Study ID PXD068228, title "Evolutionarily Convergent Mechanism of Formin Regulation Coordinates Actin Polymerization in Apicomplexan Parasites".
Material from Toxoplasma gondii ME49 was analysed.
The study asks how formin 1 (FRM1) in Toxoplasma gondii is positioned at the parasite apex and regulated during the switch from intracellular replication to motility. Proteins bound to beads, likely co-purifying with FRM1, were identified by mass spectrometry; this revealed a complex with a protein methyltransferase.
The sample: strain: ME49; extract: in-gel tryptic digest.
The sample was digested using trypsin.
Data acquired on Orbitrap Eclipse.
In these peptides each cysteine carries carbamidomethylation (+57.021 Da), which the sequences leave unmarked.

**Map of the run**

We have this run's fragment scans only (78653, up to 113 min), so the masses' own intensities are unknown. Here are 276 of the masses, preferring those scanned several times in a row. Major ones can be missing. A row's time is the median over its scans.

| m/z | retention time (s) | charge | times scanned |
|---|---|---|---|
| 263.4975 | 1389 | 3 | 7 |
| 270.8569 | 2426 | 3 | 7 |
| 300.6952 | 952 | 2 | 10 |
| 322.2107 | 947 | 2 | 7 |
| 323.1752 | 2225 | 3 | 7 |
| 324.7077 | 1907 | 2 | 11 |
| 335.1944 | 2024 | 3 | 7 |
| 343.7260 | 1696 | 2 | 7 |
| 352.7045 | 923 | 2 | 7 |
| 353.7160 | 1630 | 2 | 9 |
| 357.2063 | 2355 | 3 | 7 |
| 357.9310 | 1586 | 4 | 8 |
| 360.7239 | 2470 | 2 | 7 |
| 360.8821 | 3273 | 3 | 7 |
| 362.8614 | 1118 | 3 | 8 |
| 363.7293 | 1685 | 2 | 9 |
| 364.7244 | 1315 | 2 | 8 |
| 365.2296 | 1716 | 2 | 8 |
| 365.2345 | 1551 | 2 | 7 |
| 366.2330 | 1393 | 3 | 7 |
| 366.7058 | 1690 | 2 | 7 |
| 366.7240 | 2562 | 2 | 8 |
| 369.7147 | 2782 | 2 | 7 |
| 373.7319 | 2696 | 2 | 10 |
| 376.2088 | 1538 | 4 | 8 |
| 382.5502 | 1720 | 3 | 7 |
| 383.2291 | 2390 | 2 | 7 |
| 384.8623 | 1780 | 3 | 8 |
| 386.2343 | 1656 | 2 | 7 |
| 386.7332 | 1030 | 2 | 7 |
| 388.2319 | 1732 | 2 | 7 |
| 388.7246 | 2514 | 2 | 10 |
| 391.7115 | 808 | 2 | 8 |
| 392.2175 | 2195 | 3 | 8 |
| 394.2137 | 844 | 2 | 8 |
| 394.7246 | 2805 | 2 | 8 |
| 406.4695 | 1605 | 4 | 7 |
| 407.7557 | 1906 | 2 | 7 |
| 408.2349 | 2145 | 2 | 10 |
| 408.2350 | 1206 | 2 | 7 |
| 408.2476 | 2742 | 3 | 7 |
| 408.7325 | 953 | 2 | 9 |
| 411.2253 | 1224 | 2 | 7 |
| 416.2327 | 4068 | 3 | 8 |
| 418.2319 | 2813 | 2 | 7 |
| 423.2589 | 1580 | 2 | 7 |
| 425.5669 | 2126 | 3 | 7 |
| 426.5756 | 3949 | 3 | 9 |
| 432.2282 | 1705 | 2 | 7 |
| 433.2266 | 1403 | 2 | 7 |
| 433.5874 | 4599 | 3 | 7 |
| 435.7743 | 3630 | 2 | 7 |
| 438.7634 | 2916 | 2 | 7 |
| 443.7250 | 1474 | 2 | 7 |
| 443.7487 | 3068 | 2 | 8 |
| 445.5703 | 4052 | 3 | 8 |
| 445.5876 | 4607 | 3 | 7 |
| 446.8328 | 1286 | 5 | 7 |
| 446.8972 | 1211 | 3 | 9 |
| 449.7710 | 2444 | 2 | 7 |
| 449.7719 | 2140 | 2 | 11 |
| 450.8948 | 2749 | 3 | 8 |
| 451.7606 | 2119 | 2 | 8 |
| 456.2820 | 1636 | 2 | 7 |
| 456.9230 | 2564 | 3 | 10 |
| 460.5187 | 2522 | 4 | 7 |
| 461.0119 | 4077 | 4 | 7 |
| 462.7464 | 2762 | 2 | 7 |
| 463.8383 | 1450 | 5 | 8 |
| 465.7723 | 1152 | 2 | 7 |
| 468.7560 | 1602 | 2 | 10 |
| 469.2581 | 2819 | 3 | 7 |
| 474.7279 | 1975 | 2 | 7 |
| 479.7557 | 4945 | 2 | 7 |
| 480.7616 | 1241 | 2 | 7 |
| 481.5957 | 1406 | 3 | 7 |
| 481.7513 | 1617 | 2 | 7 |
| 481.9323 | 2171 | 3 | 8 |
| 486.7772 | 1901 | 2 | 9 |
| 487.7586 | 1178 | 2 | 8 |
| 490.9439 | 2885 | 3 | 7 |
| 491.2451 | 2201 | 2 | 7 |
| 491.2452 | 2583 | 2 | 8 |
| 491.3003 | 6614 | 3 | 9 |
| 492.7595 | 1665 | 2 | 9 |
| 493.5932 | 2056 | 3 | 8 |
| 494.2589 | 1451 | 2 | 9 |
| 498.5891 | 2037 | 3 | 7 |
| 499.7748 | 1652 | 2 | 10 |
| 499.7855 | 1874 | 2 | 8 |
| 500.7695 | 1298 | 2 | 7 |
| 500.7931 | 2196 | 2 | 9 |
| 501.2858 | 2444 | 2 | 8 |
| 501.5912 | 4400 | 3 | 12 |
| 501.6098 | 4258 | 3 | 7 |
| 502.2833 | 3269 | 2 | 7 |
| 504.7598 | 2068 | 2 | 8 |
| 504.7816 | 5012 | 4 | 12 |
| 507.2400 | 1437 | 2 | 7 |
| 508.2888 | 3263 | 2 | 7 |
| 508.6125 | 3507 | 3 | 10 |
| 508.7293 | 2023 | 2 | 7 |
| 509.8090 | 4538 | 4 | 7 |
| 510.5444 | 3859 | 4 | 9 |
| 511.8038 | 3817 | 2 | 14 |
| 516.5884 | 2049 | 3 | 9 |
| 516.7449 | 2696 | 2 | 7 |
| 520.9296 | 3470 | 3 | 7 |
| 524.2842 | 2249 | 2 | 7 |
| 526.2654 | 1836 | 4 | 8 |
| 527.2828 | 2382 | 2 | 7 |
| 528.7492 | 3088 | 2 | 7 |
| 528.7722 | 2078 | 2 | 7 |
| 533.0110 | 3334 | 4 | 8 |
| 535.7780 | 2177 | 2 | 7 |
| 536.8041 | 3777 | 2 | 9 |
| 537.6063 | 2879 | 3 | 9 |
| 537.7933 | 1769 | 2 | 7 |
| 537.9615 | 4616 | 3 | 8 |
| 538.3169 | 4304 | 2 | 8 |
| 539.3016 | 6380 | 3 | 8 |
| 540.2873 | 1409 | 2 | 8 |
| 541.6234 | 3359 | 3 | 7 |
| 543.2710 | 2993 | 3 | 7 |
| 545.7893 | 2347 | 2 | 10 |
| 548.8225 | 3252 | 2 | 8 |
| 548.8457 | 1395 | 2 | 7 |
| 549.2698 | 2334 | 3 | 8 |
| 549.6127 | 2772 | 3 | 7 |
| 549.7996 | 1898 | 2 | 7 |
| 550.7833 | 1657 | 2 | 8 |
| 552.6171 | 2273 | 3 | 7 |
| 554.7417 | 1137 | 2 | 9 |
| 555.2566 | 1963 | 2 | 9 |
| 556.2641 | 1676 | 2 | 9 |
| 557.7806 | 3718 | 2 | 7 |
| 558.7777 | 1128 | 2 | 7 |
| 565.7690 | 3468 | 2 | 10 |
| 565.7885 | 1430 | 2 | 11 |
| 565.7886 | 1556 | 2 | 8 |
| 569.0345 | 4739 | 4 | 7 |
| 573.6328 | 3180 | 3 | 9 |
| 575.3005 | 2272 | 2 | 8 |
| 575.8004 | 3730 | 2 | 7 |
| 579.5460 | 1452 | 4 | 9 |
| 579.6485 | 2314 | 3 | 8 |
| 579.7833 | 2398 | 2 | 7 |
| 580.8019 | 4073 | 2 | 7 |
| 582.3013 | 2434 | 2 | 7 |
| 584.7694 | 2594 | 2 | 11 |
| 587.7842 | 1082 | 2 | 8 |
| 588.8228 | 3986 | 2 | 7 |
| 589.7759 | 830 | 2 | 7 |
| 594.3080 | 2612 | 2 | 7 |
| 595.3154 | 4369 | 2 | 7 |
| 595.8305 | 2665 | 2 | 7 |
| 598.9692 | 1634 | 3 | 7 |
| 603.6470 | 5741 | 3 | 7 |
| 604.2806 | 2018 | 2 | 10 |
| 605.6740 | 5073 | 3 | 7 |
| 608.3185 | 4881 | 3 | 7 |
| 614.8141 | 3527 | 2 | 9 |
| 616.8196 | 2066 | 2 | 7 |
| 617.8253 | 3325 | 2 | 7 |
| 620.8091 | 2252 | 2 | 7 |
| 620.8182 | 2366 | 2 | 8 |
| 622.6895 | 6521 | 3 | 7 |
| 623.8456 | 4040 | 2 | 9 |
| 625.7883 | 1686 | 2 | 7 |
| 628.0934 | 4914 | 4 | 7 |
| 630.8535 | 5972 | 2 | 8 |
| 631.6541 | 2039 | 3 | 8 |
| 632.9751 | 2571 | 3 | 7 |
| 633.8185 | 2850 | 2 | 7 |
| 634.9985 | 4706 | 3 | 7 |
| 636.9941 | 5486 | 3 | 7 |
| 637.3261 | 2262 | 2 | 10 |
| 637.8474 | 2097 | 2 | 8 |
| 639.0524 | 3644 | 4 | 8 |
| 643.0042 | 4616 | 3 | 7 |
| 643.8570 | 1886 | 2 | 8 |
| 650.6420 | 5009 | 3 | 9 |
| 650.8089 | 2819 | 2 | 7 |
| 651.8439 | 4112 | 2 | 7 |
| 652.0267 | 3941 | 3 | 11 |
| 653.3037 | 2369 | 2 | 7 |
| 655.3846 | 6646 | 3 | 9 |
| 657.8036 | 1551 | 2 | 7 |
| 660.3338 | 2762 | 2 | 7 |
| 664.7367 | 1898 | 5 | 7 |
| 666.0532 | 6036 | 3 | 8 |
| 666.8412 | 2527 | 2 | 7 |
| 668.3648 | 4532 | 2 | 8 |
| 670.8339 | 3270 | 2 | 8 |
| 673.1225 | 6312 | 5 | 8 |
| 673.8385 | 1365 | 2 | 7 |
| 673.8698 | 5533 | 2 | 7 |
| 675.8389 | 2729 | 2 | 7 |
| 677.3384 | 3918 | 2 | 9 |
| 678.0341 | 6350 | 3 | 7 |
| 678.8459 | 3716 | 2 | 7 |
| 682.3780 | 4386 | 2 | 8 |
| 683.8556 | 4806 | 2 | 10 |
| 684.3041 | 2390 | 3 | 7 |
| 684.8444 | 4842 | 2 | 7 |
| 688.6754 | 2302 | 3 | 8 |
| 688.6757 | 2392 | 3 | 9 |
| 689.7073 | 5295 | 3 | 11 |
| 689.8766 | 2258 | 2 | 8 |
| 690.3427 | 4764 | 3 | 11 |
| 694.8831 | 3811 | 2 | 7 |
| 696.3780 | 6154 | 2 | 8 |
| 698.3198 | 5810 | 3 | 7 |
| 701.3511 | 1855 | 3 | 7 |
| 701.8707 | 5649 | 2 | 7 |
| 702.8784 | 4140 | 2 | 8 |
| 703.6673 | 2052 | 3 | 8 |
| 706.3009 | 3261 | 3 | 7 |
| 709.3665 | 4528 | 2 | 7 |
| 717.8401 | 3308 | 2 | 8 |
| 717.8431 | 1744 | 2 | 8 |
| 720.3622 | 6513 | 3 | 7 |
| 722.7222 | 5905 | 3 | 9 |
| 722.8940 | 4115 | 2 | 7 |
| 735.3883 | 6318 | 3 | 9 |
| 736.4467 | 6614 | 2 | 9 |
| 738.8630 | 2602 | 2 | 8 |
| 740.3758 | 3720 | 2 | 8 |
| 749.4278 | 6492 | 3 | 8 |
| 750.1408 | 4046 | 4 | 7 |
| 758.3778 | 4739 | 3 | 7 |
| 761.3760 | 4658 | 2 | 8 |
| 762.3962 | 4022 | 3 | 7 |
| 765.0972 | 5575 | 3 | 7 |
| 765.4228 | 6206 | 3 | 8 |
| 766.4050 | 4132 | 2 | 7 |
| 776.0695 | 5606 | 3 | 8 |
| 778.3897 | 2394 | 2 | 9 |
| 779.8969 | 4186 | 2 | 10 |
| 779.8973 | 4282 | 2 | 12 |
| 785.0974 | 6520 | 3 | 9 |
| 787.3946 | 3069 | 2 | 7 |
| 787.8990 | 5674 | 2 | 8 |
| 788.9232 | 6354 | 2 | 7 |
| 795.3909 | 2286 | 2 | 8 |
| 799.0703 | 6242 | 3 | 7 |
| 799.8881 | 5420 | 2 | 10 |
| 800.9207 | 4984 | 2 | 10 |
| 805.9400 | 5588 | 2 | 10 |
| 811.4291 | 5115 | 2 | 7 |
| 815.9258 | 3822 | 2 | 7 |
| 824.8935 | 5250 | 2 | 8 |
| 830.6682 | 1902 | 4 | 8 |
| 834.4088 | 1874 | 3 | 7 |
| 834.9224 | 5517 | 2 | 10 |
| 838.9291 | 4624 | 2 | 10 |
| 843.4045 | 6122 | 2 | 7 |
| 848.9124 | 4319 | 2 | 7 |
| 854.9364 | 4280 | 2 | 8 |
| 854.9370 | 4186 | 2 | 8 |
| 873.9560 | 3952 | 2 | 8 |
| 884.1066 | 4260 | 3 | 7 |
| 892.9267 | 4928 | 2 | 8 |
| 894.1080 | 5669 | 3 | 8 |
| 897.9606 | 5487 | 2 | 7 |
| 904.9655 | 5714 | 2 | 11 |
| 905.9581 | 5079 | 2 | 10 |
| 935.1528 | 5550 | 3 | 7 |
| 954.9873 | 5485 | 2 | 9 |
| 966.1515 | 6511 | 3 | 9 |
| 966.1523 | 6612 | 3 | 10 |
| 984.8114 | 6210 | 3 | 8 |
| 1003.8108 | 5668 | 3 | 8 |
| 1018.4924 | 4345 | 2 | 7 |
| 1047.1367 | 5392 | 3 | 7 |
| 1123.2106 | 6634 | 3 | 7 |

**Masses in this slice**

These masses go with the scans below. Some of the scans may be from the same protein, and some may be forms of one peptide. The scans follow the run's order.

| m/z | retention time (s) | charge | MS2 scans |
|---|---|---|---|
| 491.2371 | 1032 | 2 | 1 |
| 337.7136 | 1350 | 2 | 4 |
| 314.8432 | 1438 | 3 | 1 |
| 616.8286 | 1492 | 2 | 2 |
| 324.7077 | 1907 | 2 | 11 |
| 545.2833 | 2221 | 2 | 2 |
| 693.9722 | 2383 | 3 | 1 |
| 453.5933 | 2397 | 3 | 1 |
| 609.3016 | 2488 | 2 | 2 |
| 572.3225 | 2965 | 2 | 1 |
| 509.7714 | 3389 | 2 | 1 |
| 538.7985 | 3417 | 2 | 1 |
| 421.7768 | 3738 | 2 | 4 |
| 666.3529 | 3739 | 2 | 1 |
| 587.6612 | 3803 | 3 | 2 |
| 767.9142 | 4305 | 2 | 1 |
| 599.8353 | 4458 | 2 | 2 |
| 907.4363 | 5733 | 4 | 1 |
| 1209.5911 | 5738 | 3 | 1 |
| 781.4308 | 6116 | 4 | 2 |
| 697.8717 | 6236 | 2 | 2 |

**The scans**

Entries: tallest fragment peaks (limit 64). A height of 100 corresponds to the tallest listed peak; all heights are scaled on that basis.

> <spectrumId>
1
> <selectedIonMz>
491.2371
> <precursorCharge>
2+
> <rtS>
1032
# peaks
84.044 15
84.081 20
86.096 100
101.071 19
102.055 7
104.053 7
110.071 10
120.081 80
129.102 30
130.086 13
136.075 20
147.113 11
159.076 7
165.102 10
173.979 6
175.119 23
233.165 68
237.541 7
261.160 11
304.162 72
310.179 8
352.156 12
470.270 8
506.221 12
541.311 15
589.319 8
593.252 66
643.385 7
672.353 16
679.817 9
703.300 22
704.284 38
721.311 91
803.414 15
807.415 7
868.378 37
Peptide call: LFQSSDER
Estimated probability: 99%
From: Coatomer subunit gamma (TGME49_273370, A0A125YNC3)
Explained peaks: [(84.044, "imm E-H2O"), (86.096, "imm L/I"), (101.071, "imm Q"), (102.055, "imm E"), (120.081, "imm F"), (175.119, "y1"), (233.165, "a2"), (261.160, "b2"), (304.162, "y2"), (352.156, "y6-H2O 2+"), (506.221, "y4"), (593.252, "y5"), (703.300, "y6-H2O"), (704.284, "y6-NH3"), (721.311, "y6"), (868.378, "y7")]

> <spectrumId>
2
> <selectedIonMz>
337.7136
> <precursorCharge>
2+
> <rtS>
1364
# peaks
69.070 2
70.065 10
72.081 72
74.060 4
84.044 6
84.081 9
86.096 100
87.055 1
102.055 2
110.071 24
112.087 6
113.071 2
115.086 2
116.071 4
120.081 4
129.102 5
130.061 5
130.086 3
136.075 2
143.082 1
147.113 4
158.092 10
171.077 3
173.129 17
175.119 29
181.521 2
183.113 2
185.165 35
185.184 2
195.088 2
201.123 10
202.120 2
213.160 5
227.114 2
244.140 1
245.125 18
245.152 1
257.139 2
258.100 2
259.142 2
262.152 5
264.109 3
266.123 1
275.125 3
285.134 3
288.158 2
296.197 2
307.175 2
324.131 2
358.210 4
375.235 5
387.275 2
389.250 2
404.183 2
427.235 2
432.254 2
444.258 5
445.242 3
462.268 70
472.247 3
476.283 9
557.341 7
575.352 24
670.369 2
Peptide call: VVSGKGK
Estimated probability: 75%
Lower-ranked matches: none of these - 25%
From: ATP-dependent RNA helicase (TGME49_270620, S8EYD0), if the peptide is right
Explained peaks: [(72.081, "imm V"), (84.081, "imm K-NH3"), (129.102, "y1-H2O"), (130.086, "y1-NH3"), (147.113, "y1"), (389.250, "y4"), (476.283, "y5"), (557.341, "y6-H2O"), (575.352, "y6")]

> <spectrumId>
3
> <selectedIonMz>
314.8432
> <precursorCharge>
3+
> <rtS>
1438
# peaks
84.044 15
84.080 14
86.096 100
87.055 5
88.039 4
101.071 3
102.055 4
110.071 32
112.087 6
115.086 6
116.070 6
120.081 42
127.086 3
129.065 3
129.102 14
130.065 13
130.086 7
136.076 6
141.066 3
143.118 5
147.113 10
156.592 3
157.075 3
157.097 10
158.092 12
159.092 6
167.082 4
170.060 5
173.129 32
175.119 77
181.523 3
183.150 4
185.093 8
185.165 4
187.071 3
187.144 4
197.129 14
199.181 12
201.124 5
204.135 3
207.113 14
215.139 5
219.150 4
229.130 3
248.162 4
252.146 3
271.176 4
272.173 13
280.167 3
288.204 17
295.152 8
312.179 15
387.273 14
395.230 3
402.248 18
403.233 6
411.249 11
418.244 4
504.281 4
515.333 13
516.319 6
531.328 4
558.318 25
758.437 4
Peptide call: SPSIFVHR
Estimated probability: 99%
From: ATP-dependent RNA helicase (TGME49_270620, S8EYD0)
Explained peaks: [(86.096, "imm L/I"), (110.071, "imm H"), (112.087, "imm R-NH3"), (120.081, "imm F"), (156.592, "y2 2+"), (157.097, "a2"), (158.092, "y1-NH3"), (167.082, "b2-H2O"), (173.129, "int. SI-CO"), (175.119, "y1"), (185.093, "b2"), (201.124, "int. SI"), (295.152, "y2-NH3"), (312.179, "y2"), (411.249, "y3"), (558.318, "y4"), (758.437, "y6")]

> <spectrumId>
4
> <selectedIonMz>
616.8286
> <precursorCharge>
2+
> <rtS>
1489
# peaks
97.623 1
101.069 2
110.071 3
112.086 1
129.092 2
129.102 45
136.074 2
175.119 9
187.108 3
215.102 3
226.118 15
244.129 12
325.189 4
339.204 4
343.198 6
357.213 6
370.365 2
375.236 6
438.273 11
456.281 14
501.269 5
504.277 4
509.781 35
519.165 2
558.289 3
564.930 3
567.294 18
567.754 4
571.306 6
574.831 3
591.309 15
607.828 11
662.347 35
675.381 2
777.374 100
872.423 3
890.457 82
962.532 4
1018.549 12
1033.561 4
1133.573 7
Peptide call: KDIVGAAETGSGK
Estimated probability: 90%
From: ATP-dependent RNA helicase (TGME49_270620, S8EYD0)
Explained peaks: [(129.102, "y1-H2O"), (187.108, "y2-NH3"), (226.118, "b2-H2O"), (244.129, "b2"), (339.204, "b3-H2O"), (357.213, "b3"), (438.273, "b4-H2O"), (456.281, "b4"), (607.828, "p-H2O 2+"), (777.374, "y9")]

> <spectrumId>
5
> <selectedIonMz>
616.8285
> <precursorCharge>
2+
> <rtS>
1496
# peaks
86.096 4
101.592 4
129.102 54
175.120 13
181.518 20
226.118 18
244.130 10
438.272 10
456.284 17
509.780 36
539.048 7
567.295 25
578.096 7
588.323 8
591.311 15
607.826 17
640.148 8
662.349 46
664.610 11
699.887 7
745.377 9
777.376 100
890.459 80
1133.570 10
The same precursor as scan 4 and at about the same time. The peaks in common include scan 4's b2, b4 and y9.
Peptide call: KDIVGAAETGSGK
Estimated probability: 60%
Lower-ranked matches: none of these - 40%
From: ATP-dependent RNA helicase (TGME49_270620, S8EYD0), if the peptide is right
Explained peaks: [(86.096, "imm L/I"), (129.102, "y1-H2O"), (226.118, "b2-H2O"), (244.130, "b2"), (438.272, "b4-H2O"), (456.284, "b4"), (607.826, "p-H2O 2+"), (777.376, "y9")]

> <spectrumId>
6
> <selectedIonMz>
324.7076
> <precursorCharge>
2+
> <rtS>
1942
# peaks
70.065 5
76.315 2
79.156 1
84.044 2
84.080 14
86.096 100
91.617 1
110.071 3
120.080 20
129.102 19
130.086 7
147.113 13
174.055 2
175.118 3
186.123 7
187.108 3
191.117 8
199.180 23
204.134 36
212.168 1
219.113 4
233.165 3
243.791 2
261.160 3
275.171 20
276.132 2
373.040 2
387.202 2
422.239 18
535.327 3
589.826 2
Peptide call: no reliable match

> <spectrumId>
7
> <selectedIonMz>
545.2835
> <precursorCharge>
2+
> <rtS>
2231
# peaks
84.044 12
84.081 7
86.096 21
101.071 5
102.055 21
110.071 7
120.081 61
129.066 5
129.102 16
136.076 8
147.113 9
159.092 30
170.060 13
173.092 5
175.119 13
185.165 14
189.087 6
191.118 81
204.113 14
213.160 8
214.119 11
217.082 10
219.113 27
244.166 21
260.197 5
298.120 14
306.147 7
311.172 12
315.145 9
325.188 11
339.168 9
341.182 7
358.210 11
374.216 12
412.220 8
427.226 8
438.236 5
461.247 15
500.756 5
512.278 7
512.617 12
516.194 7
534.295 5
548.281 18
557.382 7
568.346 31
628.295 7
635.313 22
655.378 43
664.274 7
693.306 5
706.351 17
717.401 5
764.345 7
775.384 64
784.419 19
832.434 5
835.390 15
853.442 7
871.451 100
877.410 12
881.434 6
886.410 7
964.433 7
Peptide call: AFSESPLNPK
Estimated probability: 99%
From: Coatomer subunit gamma (TGME49_273370, A0A125YNC3)
Explained peaks: [(84.044, "imm E-H2O"), (84.081, "imm K-NH3"), (86.096, "imm L/I"), (102.055, "imm E"), (120.081, "imm F"), (129.102, "y1-H2O"), (147.113, "y1"), (189.087, "int. SE-CO"), (191.118, "a2"), (217.082, "int. SE"), (219.113, "b2"), (244.166, "y2"), (306.147, "b3"), (325.188, "int. PLN"), (341.182, "y3-NH3"), (358.210, "y3"), (412.220, "int. SPLN"), (427.226, "y8-H2O 2+"), (500.756, "y9-H2O 2+"), (568.346, "y5"), (655.378, "y6"), (784.419, "y7"), (853.442, "y8-H2O"), (871.451, "y8")]
Likely interfering peptide: EAGVVNVEEASSSGAAR, charge 3, m/z 544.93; its peaks: y1 175.119, y4 374.216, y5 461.247, y6 548.281, y7 635.313, y8 706.351, y9 835.390, y10 964.433

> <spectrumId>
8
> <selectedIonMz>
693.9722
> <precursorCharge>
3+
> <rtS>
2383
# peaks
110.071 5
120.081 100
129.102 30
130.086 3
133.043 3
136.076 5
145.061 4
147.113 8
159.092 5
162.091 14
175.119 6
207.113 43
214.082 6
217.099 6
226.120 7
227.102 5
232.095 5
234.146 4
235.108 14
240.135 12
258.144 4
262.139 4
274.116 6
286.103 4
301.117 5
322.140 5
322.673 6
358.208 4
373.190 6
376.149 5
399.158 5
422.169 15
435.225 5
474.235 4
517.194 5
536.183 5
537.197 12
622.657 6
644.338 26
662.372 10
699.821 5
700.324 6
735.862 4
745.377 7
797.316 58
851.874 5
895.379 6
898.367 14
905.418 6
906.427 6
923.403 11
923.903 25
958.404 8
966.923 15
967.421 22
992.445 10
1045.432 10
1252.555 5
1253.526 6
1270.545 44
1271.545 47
Peptide call: FSGSSSEKPQFTPYDCDK
Estimated probability: 99%
From: Coatomer subunit gamma (TGME49_273370, A0A125YNC3)
Explained peaks: [(120.081, "imm F"), (129.102, "y1-H2O"), (130.086, "y1-NH3"), (133.043, "imm C(cam)"), (136.076, "imm Y"), (145.061, "int. SG"), (147.113, "y1"), (207.113, "a2"), (217.099, "b2-H2O"), (226.120, "int. PQ"), (235.108, "b2"), (240.135, "int. EK-H2O"), (258.144, "int. EK"), (262.139, "y2"), (274.116, "b3-H2O"), (373.190, "int. PQF"), (376.149, "int. PYD"), (399.158, "y6 2+"), (422.169, "y3"), (474.235, "int. PQFT"), (536.183, "int. PYDC"), (537.197, "y4"), (699.821, "y11 2+"), (700.324, "y11 2+ iso1"), (797.316, "y6"), (898.367, "y7"), (923.403, "y16 2+"), (958.404, "b17-H2O 2+"), (966.923, "y17 2+"), (967.421, "y17 2+ iso1"), (1045.432, "y8"), (1253.526, "y10-NH3"), (1270.545, "y10"), (1271.545, "y10 iso1")]

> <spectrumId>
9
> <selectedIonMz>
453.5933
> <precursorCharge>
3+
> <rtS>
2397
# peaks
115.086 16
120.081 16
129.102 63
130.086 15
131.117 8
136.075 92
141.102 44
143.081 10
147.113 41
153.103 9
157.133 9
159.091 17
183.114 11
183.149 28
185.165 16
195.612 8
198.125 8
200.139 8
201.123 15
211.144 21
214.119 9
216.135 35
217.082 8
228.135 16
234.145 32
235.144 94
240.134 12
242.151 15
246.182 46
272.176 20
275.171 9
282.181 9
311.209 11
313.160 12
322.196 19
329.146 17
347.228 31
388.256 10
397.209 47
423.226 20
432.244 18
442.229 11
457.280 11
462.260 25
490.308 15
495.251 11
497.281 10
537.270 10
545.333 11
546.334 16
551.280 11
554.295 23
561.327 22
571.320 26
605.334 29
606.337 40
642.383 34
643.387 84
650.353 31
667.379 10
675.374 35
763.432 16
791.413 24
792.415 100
Peptide call: SKLQNLNVDLSK
Estimated probability: 99%
From: Coatomer subunit gamma (TGME49_273370, A0A125YNC3)
Explained peaks: [(129.102, "y1-H2O"), (130.086, "y1-NH3"), (147.113, "y1"), (198.125, "b2-H2O"), (216.135, "b2"), (234.145, "y2"), (311.209, "b3-H2O"), (329.146, "int. NVD"), (347.228, "y3"), (442.229, "int. LNVD"), (457.280, "b4"), (462.260, "y4"), (554.295, "b5-NH3"), (561.327, "y5"), (571.320, "b5"), (667.379, "b6-NH3"), (675.374, "y6")]

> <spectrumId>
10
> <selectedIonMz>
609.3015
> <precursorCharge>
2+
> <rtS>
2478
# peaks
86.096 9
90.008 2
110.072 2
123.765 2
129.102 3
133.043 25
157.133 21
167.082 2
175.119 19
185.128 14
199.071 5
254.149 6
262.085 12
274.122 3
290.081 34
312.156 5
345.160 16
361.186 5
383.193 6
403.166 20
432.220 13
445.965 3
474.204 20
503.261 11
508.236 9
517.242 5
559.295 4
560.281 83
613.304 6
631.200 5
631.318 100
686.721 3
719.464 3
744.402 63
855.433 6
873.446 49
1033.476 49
Peptide call: ALCELAGAAADR
Estimated probability: 99%
From: Coatomer subunit gamma (TGME49_273370, A0A125YNC3)
Explained peaks: [(86.096, "imm L/I"), (133.043, "imm C(cam)"), (157.133, "a2"), (175.119, "y1"), (185.128, "b2"), (262.085, "int. CE-CO"), (274.122, "int. LC"), (290.081, "int. CE"), (345.160, "b3"), (361.186, "y3"), (403.166, "int. LCE"), (432.220, "y4"), (474.204, "b4"), (503.261, "y5"), (508.236, "y10-H2O 2+"), (517.242, "y10 2+"), (560.281, "y6"), (613.304, "y7-H2O"), (631.318, "y7"), (744.402, "y8"), (855.433, "y9-H2O"), (873.446, "y9"), (1033.476, "y10")]

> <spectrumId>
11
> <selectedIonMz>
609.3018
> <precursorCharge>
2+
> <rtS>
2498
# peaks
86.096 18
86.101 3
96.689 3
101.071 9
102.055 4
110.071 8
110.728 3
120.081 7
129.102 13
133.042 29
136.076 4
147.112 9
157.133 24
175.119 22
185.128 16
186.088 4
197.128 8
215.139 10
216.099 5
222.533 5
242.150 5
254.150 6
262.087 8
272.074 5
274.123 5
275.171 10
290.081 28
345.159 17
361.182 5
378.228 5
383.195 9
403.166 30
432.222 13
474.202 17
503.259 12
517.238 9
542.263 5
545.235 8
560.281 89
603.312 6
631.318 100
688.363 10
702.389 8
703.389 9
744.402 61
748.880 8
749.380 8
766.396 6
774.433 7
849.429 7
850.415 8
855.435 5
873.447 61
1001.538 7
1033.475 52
Same precursor as scan 10 and at about the same time. Shared peaks include that scan's y4, y5, y6, y7, y8, y9, y10 and y10 2+.
Peptide call: ALCELAGAAADR
Estimated probability: 99%
From: Coatomer subunit gamma (TGME49_273370, A0A125YNC3)
Explained peaks: [(86.096, "imm L/I"), (102.055, "imm E"), (133.042, "imm C(cam)"), (157.133, "a2"), (175.119, "y1"), (185.128, "b2"), (242.150, "int. LAG"), (262.087, "int. CE-CO"), (274.123, "int. LC"), (290.081, "int. CE"), (345.159, "b3"), (361.182, "y3"), (403.166, "int. LCE"), (432.222, "y4"), (474.202, "b4"), (503.259, "y5"), (517.238, "y10 2+"), (542.263, "y6-H2O"), (560.281, "y6"), (631.318, "y7"), (744.402, "y8"), (855.435, "y9-H2O"), (873.447, "y9"), (1033.475, "y10")]

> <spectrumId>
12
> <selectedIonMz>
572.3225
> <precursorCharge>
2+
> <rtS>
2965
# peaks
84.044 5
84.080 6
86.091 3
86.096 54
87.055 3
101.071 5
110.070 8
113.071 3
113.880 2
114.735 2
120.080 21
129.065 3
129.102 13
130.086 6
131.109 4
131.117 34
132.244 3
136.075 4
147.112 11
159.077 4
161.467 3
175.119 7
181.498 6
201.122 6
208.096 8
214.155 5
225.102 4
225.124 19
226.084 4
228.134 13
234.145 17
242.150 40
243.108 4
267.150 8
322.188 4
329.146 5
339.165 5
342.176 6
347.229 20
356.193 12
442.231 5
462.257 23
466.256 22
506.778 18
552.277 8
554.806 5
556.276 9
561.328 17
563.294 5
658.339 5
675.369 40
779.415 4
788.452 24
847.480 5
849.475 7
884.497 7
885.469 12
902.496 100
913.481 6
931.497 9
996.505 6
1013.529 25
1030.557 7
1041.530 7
Compared with scan 9, this peptide measures about 215.13 Da lighter. The peaks in common include scan 9's y1, y2, y3, y4, y5 and y6. Moved by the same mass: scan 9's b4 to 242.150 (b2 here), b5 to 356.193 (b3 here).
Peptide call: LQNLNVDLSK
Estimated probability: 99%
From: Coatomer subunit gamma (TGME49_273370, A0A125YNC3)
Explained peaks: [(84.044, "imm Q-NH3"), (84.080, "imm K-NH3"), (86.096, "imm L/I"), (87.055, "imm N"), (101.071, "imm Q"), (129.102, "y1-H2O"), (130.086, "y1-NH3"), (147.112, "y1"), (201.122, "int. LS"), (214.155, "a2"), (225.124, "b2-NH3"), (228.134, "int. NL"), (234.145, "y2"), (242.150, "b2"), (243.108, "int. QN"), (329.146, "int. NVD"), (339.165, "b3-NH3"), (342.176, "int. NLN"), (347.229, "y3"), (356.193, "b3"), (442.231, "int. LNVD"), (462.257, "y4"), (506.778, "y9-H2O 2+"), (561.328, "y5"), (658.339, "y6-NH3"), (675.369, "y6"), (788.452, "y7"), (885.469, "y8-NH3"), (902.496, "y8"), (1013.529, "y9-NH3"), (1030.557, "y9")]

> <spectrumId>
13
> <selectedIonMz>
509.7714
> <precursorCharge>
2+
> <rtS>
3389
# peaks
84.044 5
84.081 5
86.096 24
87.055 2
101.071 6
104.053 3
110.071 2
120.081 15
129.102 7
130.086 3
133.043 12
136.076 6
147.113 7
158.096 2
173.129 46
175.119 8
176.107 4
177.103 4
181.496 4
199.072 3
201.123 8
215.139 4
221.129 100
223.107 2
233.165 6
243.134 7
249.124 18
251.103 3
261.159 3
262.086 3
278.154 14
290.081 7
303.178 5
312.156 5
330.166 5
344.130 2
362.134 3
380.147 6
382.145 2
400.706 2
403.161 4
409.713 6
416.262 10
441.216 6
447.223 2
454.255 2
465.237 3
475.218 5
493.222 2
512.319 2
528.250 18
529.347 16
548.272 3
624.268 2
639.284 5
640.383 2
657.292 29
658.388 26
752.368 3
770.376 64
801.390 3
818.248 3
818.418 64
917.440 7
Peptide call: SLCELLQR
Estimated probability: 99%
From: Coatomer subunit gamma (TGME49_273370, A0A125YNC3)
Explained peaks: [(84.044, "imm E-H2O"), (86.096, "imm L/I"), (101.071, "imm Q"), (133.043, "imm C(cam)"), (173.129, "a2"), (175.119, "y1"), (201.123, "b2"), (303.178, "y2"), (400.706, "y6-H2O 2+"), (409.713, "y6 2+"), (416.262, "y3"), (512.319, "y4-NH3"), (529.347, "y4"), (640.383, "y5-H2O"), (658.388, "y5"), (801.390, "y6-NH3"), (818.418, "y6")]
Likely interfering peptide: TFIESYMK, charge 2, m/z 509.75; its peaks: y1 147.113, b2 249.124, y2 278.154, y3 441.216, y4 528.250, y5 657.292, y6 770.376, y7 917.440

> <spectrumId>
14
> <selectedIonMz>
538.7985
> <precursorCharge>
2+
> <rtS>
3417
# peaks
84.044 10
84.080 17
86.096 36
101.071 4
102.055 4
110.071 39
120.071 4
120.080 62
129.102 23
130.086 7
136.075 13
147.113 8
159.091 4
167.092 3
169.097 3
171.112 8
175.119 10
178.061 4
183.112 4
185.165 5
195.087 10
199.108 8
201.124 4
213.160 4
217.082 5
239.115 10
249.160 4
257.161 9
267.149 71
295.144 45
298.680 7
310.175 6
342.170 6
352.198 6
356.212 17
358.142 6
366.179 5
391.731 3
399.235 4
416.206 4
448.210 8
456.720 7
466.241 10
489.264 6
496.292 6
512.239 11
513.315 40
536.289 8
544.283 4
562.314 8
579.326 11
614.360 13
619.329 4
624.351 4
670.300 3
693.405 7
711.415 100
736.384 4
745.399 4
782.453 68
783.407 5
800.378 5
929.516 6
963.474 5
Peptide call: FFAPTPIQR
Estimated probability: 99%
From: ATP-dependent RNA helicase (TGME49_270620, S8EYD0)
Explained peaks: [(84.044, "imm Q-NH3"), (86.096, "imm L/I"), (101.071, "imm Q"), (120.080, "imm F"), (169.097, "int. AP"), (171.112, "int. PT-CO"), (175.119, "y1"), (199.108, "int. PT"), (257.161, "y4 2+"), (267.149, "a2"), (295.144, "b2"), (298.680, "y5-H2O 2+"), (356.212, "y6 2+"), (366.179, "b3"), (391.731, "y7 2+"), (399.235, "y3-NH3"), (496.292, "y4-NH3"), (513.315, "y4"), (614.360, "y5"), (693.405, "y6-H2O"), (711.415, "y6"), (782.453, "y7"), (929.516, "y8")]

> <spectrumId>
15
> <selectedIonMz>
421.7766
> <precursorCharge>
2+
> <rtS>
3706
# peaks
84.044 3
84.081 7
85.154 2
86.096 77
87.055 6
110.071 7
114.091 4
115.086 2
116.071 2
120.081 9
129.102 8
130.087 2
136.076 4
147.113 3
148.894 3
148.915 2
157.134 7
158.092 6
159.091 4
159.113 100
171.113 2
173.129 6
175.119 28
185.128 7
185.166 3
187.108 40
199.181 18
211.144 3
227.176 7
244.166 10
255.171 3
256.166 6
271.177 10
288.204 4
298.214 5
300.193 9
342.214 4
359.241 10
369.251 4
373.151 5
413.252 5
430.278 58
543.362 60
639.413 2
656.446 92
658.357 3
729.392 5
Peptide call: SVLLAALR
Estimated probability: 99%
From: ATP-dependent RNA helicase (TGME49_270620, S8EYD0)
Explained peaks: [(86.096, "imm L/I"), (157.134, "int. LA-CO"), (158.092, "y1-NH3"), (159.113, "a2"), (175.119, "y1"), (185.128, "int. LA"), (187.108, "b2"), (199.181, "int. LL-CO"), (227.176, "int. LL"), (256.166, "int. LAA"), (271.177, "y2-NH3"), (288.204, "y2"), (298.214, "int. LLA"), (300.193, "b3"), (342.214, "y3-NH3"), (359.241, "y3"), (369.251, "int. LLAA"), (413.252, "y4-NH3"), (430.278, "y4"), (543.362, "y5"), (656.446, "y6")]

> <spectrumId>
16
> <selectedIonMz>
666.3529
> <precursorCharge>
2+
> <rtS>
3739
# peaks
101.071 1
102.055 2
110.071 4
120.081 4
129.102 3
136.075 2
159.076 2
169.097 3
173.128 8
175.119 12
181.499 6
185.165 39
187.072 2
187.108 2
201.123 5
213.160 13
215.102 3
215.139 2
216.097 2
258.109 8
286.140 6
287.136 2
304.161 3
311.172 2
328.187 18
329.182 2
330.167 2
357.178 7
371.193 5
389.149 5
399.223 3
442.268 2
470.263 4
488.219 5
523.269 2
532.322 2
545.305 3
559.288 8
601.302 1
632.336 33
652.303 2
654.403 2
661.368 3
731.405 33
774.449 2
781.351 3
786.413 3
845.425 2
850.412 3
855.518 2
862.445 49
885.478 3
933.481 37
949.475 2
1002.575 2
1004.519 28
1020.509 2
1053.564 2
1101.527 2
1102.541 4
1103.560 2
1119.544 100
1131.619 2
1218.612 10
Peptide call: IVDAAMVSQIER
Estimated probability: 99%
From: Coatomer subunit gamma (TGME49_273370, A0A125YNC3)
Explained peaks: [(101.071, "imm Q"), (102.055, "imm E"), (159.076, "int. DA-CO"), (169.097, "int. VS-H2O"), (175.119, "y1"), (185.165, "a2"), (187.072, "int. DA"), (187.108, "int. VS"), (213.160, "b2"), (215.102, "int. VD"), (216.097, "int. SQ"), (258.109, "int. DAA"), (286.140, "int. VDA"), (287.136, "y2-NH3"), (304.161, "y2"), (311.172, "int. SQI-H2O"), (328.187, "b3"), (329.182, "int. SQI"), (357.178, "int. VDAA"), (371.193, "int. QIE"), (389.149, "int. DAAM"), (399.223, "b4"), (442.268, "a5"), (470.263, "b5"), (545.305, "y4"), (601.302, "b6"), (632.336, "y5"), (731.405, "y6"), (845.425, "y7-NH3"), (862.445, "y7"), (933.481, "y8"), (1004.519, "y9"), (1101.527, "y10-H2O"), (1119.544, "y10"), (1218.612, "y11")]

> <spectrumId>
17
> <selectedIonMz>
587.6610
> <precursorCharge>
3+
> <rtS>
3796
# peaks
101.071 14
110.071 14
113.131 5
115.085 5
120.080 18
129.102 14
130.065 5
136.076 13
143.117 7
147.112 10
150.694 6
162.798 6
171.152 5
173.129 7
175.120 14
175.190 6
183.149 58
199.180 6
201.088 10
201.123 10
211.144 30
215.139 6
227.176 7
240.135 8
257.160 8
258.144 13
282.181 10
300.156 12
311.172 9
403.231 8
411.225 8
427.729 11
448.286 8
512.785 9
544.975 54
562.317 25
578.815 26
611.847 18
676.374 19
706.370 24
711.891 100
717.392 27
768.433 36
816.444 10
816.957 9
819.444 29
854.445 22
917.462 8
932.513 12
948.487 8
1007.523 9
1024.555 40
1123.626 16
Peptide call: GAPLAEVVGLHSNLQQK
Estimated probability: 99%
From: ATP-dependent RNA helicase (TGME49_270620, S8EYD0)
Explained peaks: [(101.071, "a2"), (110.071, "imm H"), (129.102, "y1-H2O"), (147.112, "y1"), (183.149, "int. PL-CO"), (201.088, "int. AE"), (211.144, "int. PL"), (257.160, "y2-H2O"), (258.144, "y2-NH3"), (282.181, "int. APL"), (300.156, "int. AEV"), (403.231, "y3"), (411.225, "int. PLAE"), (427.729, "y7 2+"), (512.785, "y9 2+"), (544.975, "y15 3+"), (562.317, "y10 2+"), (611.847, "y11 2+"), (676.374, "y12 2+"), (711.891, "y13 2+"), (717.392, "y6"), (768.433, "y14 2+"), (816.957, "y15 2+"), (854.445, "y7"), (1007.523, "y9-NH3"), (1024.555, "y9"), (1123.626, "y10")]

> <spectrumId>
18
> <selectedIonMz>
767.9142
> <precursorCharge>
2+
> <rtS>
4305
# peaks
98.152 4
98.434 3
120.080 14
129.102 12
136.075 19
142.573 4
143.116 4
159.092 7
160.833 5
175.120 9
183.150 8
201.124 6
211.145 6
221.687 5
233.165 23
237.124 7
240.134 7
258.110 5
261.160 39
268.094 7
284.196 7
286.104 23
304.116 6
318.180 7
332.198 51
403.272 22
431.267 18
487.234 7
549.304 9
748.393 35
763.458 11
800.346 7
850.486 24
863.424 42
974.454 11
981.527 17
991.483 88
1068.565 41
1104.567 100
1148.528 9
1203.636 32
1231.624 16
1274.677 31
Peptide call: LFAVIQDAQTSVSR
Estimated probability: 99%
From: ATP-dependent RNA helicase (TGME49_270620, S8EYD0)
Explained peaks: [(120.080, "imm F"), (175.120, "y1"), (233.165, "a2"), (261.160, "b2"), (284.196, "int. AVI"), (318.180, "int. FAV"), (332.198, "b3"), (403.272, "a4"), (431.267, "b4"), (549.304, "y5"), (748.393, "y7"), (863.424, "y8"), (974.454, "y9-NH3"), (991.483, "y9"), (1104.567, "y10"), (1203.636, "y11"), (1274.677, "y12")]

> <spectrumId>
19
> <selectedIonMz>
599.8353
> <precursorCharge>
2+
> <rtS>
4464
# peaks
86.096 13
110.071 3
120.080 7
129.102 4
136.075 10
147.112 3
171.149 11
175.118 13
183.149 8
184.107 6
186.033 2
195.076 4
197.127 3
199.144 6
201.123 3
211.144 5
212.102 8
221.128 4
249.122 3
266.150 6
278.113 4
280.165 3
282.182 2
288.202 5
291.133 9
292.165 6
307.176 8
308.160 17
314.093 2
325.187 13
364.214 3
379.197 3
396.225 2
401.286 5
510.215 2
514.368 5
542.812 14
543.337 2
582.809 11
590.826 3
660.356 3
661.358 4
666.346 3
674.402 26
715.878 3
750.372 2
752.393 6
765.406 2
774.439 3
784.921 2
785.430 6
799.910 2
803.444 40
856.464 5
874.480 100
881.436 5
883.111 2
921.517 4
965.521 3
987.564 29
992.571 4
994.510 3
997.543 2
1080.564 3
Peptide call: NPLAECLLIR
Estimated probability: 99%
From: Coatomer subunit gamma (TGME49_273370, A0A125YNC3)
Explained peaks: [(86.096, "imm L/I"), (175.118, "y1"), (183.149, "int. PL-CO"), (184.107, "a2"), (195.076, "b2-NH3"), (211.144, "int. PL"), (212.102, "b2"), (282.182, "int. PLA"), (288.202, "y2"), (307.176, "b3-H2O"), (308.160, "b3-NH3"), (325.187, "b3"), (379.197, "b4-NH3"), (396.225, "b4"), (401.286, "y3"), (514.368, "y4"), (542.812, "y9 2+"), (590.826, "p-H2O 2+"), (674.402, "y5"), (785.430, "y6-H2O"), (803.444, "y6"), (856.464, "y7-H2O"), (874.480, "y7"), (987.564, "y8")]

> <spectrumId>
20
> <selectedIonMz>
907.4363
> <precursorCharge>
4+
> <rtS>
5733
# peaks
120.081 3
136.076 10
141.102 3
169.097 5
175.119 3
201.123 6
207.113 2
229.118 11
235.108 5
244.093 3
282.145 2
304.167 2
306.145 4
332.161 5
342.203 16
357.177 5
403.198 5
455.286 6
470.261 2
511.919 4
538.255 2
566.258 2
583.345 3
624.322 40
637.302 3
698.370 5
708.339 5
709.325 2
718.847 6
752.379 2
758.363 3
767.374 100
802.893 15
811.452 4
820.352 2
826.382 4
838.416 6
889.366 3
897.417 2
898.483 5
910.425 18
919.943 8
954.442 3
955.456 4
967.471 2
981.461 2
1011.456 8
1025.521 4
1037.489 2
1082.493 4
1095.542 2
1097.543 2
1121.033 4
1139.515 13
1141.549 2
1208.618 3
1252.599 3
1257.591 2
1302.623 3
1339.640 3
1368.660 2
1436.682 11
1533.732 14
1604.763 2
Peptide call: DLLLQDLSAGDASSPAYAYAAPPSLGAGGASDPSHQR
Estimated probability: 99%
From: Coatomer subunit gamma (TGME49_273370, A0A125YNC3)
Explained peaks: [(136.076, "imm Y"), (141.102, "int. PA-CO"), (169.097, "int. PA"), (175.119, "y1"), (201.123, "a2"), (207.113, "int. AY-CO"), (229.118, "b2"), (235.108, "int. AY"), (244.093, "int. QD"), (282.145, "int. PPS"), (306.145, "int. AYA"), (332.161, "int. PAY"), (342.203, "b3"), (357.177, "int. LQD"), (403.198, "int. PAYA"), (455.286, "b4"), (470.261, "int. LLQD"), (511.919, "y16 3+"), (566.258, "int. PAYAY"), (583.345, "b5"), (624.322, "y5"), (637.302, "y20 3+"), (698.370, "b6"), (718.847, "y15 2+"), (758.363, "y16-H2O 2+"), (767.374, "y16 2+"), (802.893, "y17 2+"), (811.452, "b7"), (826.382, "y7"), (838.416, "y18 2+"), (897.417, "y8"), (898.483, "b8"), (910.425, "y29 3+"), (919.943, "y19 2+"), (954.442, "y9"), (955.456, "y20 2+"), (1011.456, "y10"), (1082.493, "y11"), (1121.033, "y23 2+"), (1139.515, "y12"), (1252.599, "y13"), (1339.640, "y14"), (1368.660, "b14-H2O"), (1436.682, "y15"), (1533.732, "y16"), (1604.763, "y17")]

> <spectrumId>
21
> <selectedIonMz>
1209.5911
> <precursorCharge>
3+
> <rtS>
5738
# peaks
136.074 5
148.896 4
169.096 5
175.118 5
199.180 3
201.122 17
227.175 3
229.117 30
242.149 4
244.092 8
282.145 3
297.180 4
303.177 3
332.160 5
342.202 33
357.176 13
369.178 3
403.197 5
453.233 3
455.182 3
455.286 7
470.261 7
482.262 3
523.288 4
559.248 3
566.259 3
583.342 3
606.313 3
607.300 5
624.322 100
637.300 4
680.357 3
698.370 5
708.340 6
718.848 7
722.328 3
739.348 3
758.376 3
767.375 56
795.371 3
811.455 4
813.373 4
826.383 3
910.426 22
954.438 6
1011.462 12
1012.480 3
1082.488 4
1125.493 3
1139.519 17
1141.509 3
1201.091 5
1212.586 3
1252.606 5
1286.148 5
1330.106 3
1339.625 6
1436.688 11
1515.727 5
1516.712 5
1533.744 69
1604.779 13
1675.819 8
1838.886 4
Same neutral mass as scan 20, in a different charge state and at about the same time. Recurring here: scan 20's y12, y13, y14, y15, y15 2+, y16, y16 2+ and y17.
Peptide call: DLLLQDLSAGDASSPAYAYAAPPSLGAGGASDPSHQR
Estimated probability: 90%
From: Coatomer subunit gamma (TGME49_273370, A0A125YNC3)
Explained peaks: [(136.074, "imm Y"), (169.096, "int. PA"), (175.118, "y1"), (199.180, "int. LL-CO"), (201.122, "a2"), (227.175, "int. LL"), (229.117, "b2"), (242.149, "int. LQ"), (244.092, "int. QD"), (282.145, "int. PPS"), (303.177, "y2"), (332.160, "int. PAY"), (342.202, "b3"), (357.176, "int. LQD"), (403.197, "int. PAYA"), (455.286, "b4"), (470.261, "int. LLQD"), (523.288, "int. PPSLGA"), (566.259, "int. PAYAY"), (583.342, "b5"), (606.313, "y5-H2O"), (607.300, "y5-NH3"), (624.322, "y5"), (637.300, "int. PAYAYA"), (680.357, "b6-H2O"), (698.370, "b6"), (718.848, "y15 2+"), (722.328, "y6-NH3"), (739.348, "y6"), (758.376, "y16-H2O 2+"), (767.375, "y16 2+"), (811.455, "b7"), (826.383, "y7"), (954.438, "y9"), (1011.462, "y10"), (1082.488, "y11"), (1139.519, "y12"), (1252.606, "y13"), (1339.625, "y14"), (1436.688, "y15"), (1515.727, "y16-H2O"), (1516.712, "y16-NH3"), (1533.744, "y16"), (1604.779, "y17"), (1675.819, "y18"), (1838.886, "y19")]

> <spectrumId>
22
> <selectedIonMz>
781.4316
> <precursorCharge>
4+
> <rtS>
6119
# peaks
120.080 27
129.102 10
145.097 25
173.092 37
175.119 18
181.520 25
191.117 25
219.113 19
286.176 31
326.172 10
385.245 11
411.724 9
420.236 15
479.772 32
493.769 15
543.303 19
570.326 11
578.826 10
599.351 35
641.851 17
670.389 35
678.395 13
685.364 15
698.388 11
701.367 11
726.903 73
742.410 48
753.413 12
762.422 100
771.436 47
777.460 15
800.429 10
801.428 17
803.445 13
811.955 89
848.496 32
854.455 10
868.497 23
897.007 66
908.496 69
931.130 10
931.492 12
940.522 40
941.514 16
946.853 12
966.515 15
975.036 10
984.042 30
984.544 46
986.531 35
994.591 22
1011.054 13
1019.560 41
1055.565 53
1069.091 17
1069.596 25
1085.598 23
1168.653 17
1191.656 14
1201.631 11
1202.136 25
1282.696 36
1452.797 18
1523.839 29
Peptide call: TAIVDKNPFVASSGLVAGINLFHTAPEVVR
Estimated probability: 99%
From: Coatomer subunit gamma (TGME49_273370, A0A125YNC3)
Explained peaks: [(120.080, "imm F"), (145.097, "a2"), (173.092, "b2"), (175.119, "y1"), (286.176, "b3"), (326.172, "int. PEV"), (385.245, "b4"), (411.724, "b8-NH3 2+"), (420.236, "b8 2+"), (493.769, "b9 2+"), (543.303, "b10 2+"), (578.826, "b11 2+"), (599.351, "y5"), (641.851, "y11 2+"), (670.389, "y6"), (685.364, "b14-H2O 2+"), (698.388, "y12 2+"), (726.903, "y13 2+"), (742.410, "b7"), (762.422, "y14 2+"), (771.436, "y7"), (803.445, "y15-NH3 2+"), (811.955, "y15 2+"), (868.497, "y16 2+"), (897.007, "y17 2+"), (908.496, "y8"), (940.522, "y18 2+"), (975.036, "y19-H2O 2+"), (984.042, "y19 2+"), (984.544, "y19 2+ iso1"), (986.531, "b9"), (1011.054, "y20-NH3 2+"), (1019.560, "y20 2+"), (1055.565, "y9"), (1069.091, "y21 2+"), (1069.596, "y21 2+ iso1"), (1085.598, "b10"), (1168.653, "y10"), (1282.696, "y11"), (1452.797, "y13"), (1523.839, "y14")]

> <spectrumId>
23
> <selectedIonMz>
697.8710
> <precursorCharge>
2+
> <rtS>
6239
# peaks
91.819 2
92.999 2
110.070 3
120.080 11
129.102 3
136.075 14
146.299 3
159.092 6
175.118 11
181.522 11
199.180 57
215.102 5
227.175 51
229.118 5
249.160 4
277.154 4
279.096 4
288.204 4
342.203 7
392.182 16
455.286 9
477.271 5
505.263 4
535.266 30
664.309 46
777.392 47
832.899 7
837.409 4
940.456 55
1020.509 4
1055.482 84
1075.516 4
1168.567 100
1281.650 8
Peptide call: LLLDYLESCLR
Estimated probability: 99%
From: Coatomer subunit gamma (TGME49_273370, A0A125YNC3)
Explained peaks: [(136.075, "imm Y"), (175.118, "y1"), (199.180, "a2"), (227.175, "b2"), (229.118, "int. LD"), (249.160, "int. YL-CO"), (277.154, "int. YL"), (279.096, "int. DY"), (288.204, "y2"), (342.203, "int. LLD"), (392.182, "int. LDY"), (455.286, "b4"), (505.263, "int. LLDY"), (535.266, "y4"), (664.309, "y5"), (777.392, "y6"), (940.456, "y7"), (1055.482, "y8"), (1168.567, "y9"), (1281.650, "y10")]

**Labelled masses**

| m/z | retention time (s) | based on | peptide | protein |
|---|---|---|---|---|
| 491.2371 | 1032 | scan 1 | LFQSSDER | Coatomer subunit gamma (A0A125YNC3) |
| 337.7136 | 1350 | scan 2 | VVSGKGK (uncertain) | ATP-dependent RNA helicase (S8EYD0), if the peptide is right |
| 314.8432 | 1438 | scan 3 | SPSIFVHR | ATP-dependent RNA helicase (S8EYD0) |
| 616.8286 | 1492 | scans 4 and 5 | KDIVGAAETGSGK | ATP-dependent RNA helicase (S8EYD0) |
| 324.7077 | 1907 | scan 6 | not assigned | - |
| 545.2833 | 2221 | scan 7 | AFSESPLNPK | Coatomer subunit gamma (A0A125YNC3) |
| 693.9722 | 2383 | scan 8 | FSGSSSEKPQFTPYDCDK | Coatomer subunit gamma (A0A125YNC3) |
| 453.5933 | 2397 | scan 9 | SKLQNLNVDLSK | Coatomer subunit gamma (A0A125YNC3) |
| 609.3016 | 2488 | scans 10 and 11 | ALCELAGAAADR | Coatomer subunit gamma (A0A125YNC3) |
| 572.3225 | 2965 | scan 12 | LQNLNVDLSK | Coatomer subunit gamma (A0A125YNC3) |
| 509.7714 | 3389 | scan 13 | SLCELLQR | Coatomer subunit gamma (A0A125YNC3) |
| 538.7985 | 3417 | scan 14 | FFAPTPIQR | ATP-dependent RNA helicase (S8EYD0) |
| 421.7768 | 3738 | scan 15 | SVLLAALR | ATP-dependent RNA helicase (S8EYD0) |
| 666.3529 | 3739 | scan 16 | IVDAAMVSQIER | Coatomer subunit gamma (A0A125YNC3) |
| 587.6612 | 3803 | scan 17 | GAPLAEVVGLHSNLQQK | ATP-dependent RNA helicase (S8EYD0) |
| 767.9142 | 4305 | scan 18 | LFAVIQDAQTSVSR | ATP-dependent RNA helicase (S8EYD0) |
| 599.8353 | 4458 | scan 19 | NPLAECLLIR | Coatomer subunit gamma (A0A125YNC3) |
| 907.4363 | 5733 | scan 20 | DLLLQDLSAGDASSPAYAYAAPPSLGAGGASDPSHQR | Coatomer subunit gamma (A0A125YNC3) |
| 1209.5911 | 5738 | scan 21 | DLLLQDLSAGDASSPAYAYAAPPSLGAGGASDPSHQR | Coatomer subunit gamma (A0A125YNC3) |
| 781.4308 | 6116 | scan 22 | TAIVDKNPFVASSGLVAGINLFHTAPEVVR | Coatomer subunit gamma (A0A125YNC3) |
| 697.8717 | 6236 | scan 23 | LLLDYLESCLR | Coatomer subunit gamma (A0A125YNC3) |

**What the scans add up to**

- Scans 1, 7, 8, 9, 10, 11, 12, 13, 16, 19, 20, 21, 22 and 23: 12 peptides of Coatomer subunit gamma (TGME49_273370, A0A125YNC3). These scans cover residues 9-38, 47-56, 91-98, 146-157, 161-190, 231-238, 242-251, 255-302 and 315-326 of its 1044 residues.
- Scans 3, 4, 14, 15, 17 and 18: 6 peptides of ATP-dependent RNA helicase (TGME49_270620, S8EYD0). These scans cover residues 253-269, 272-284, 441-454, 743-759 and 802-809 of its 943 residues. Scans 2 and 5 may belong here too.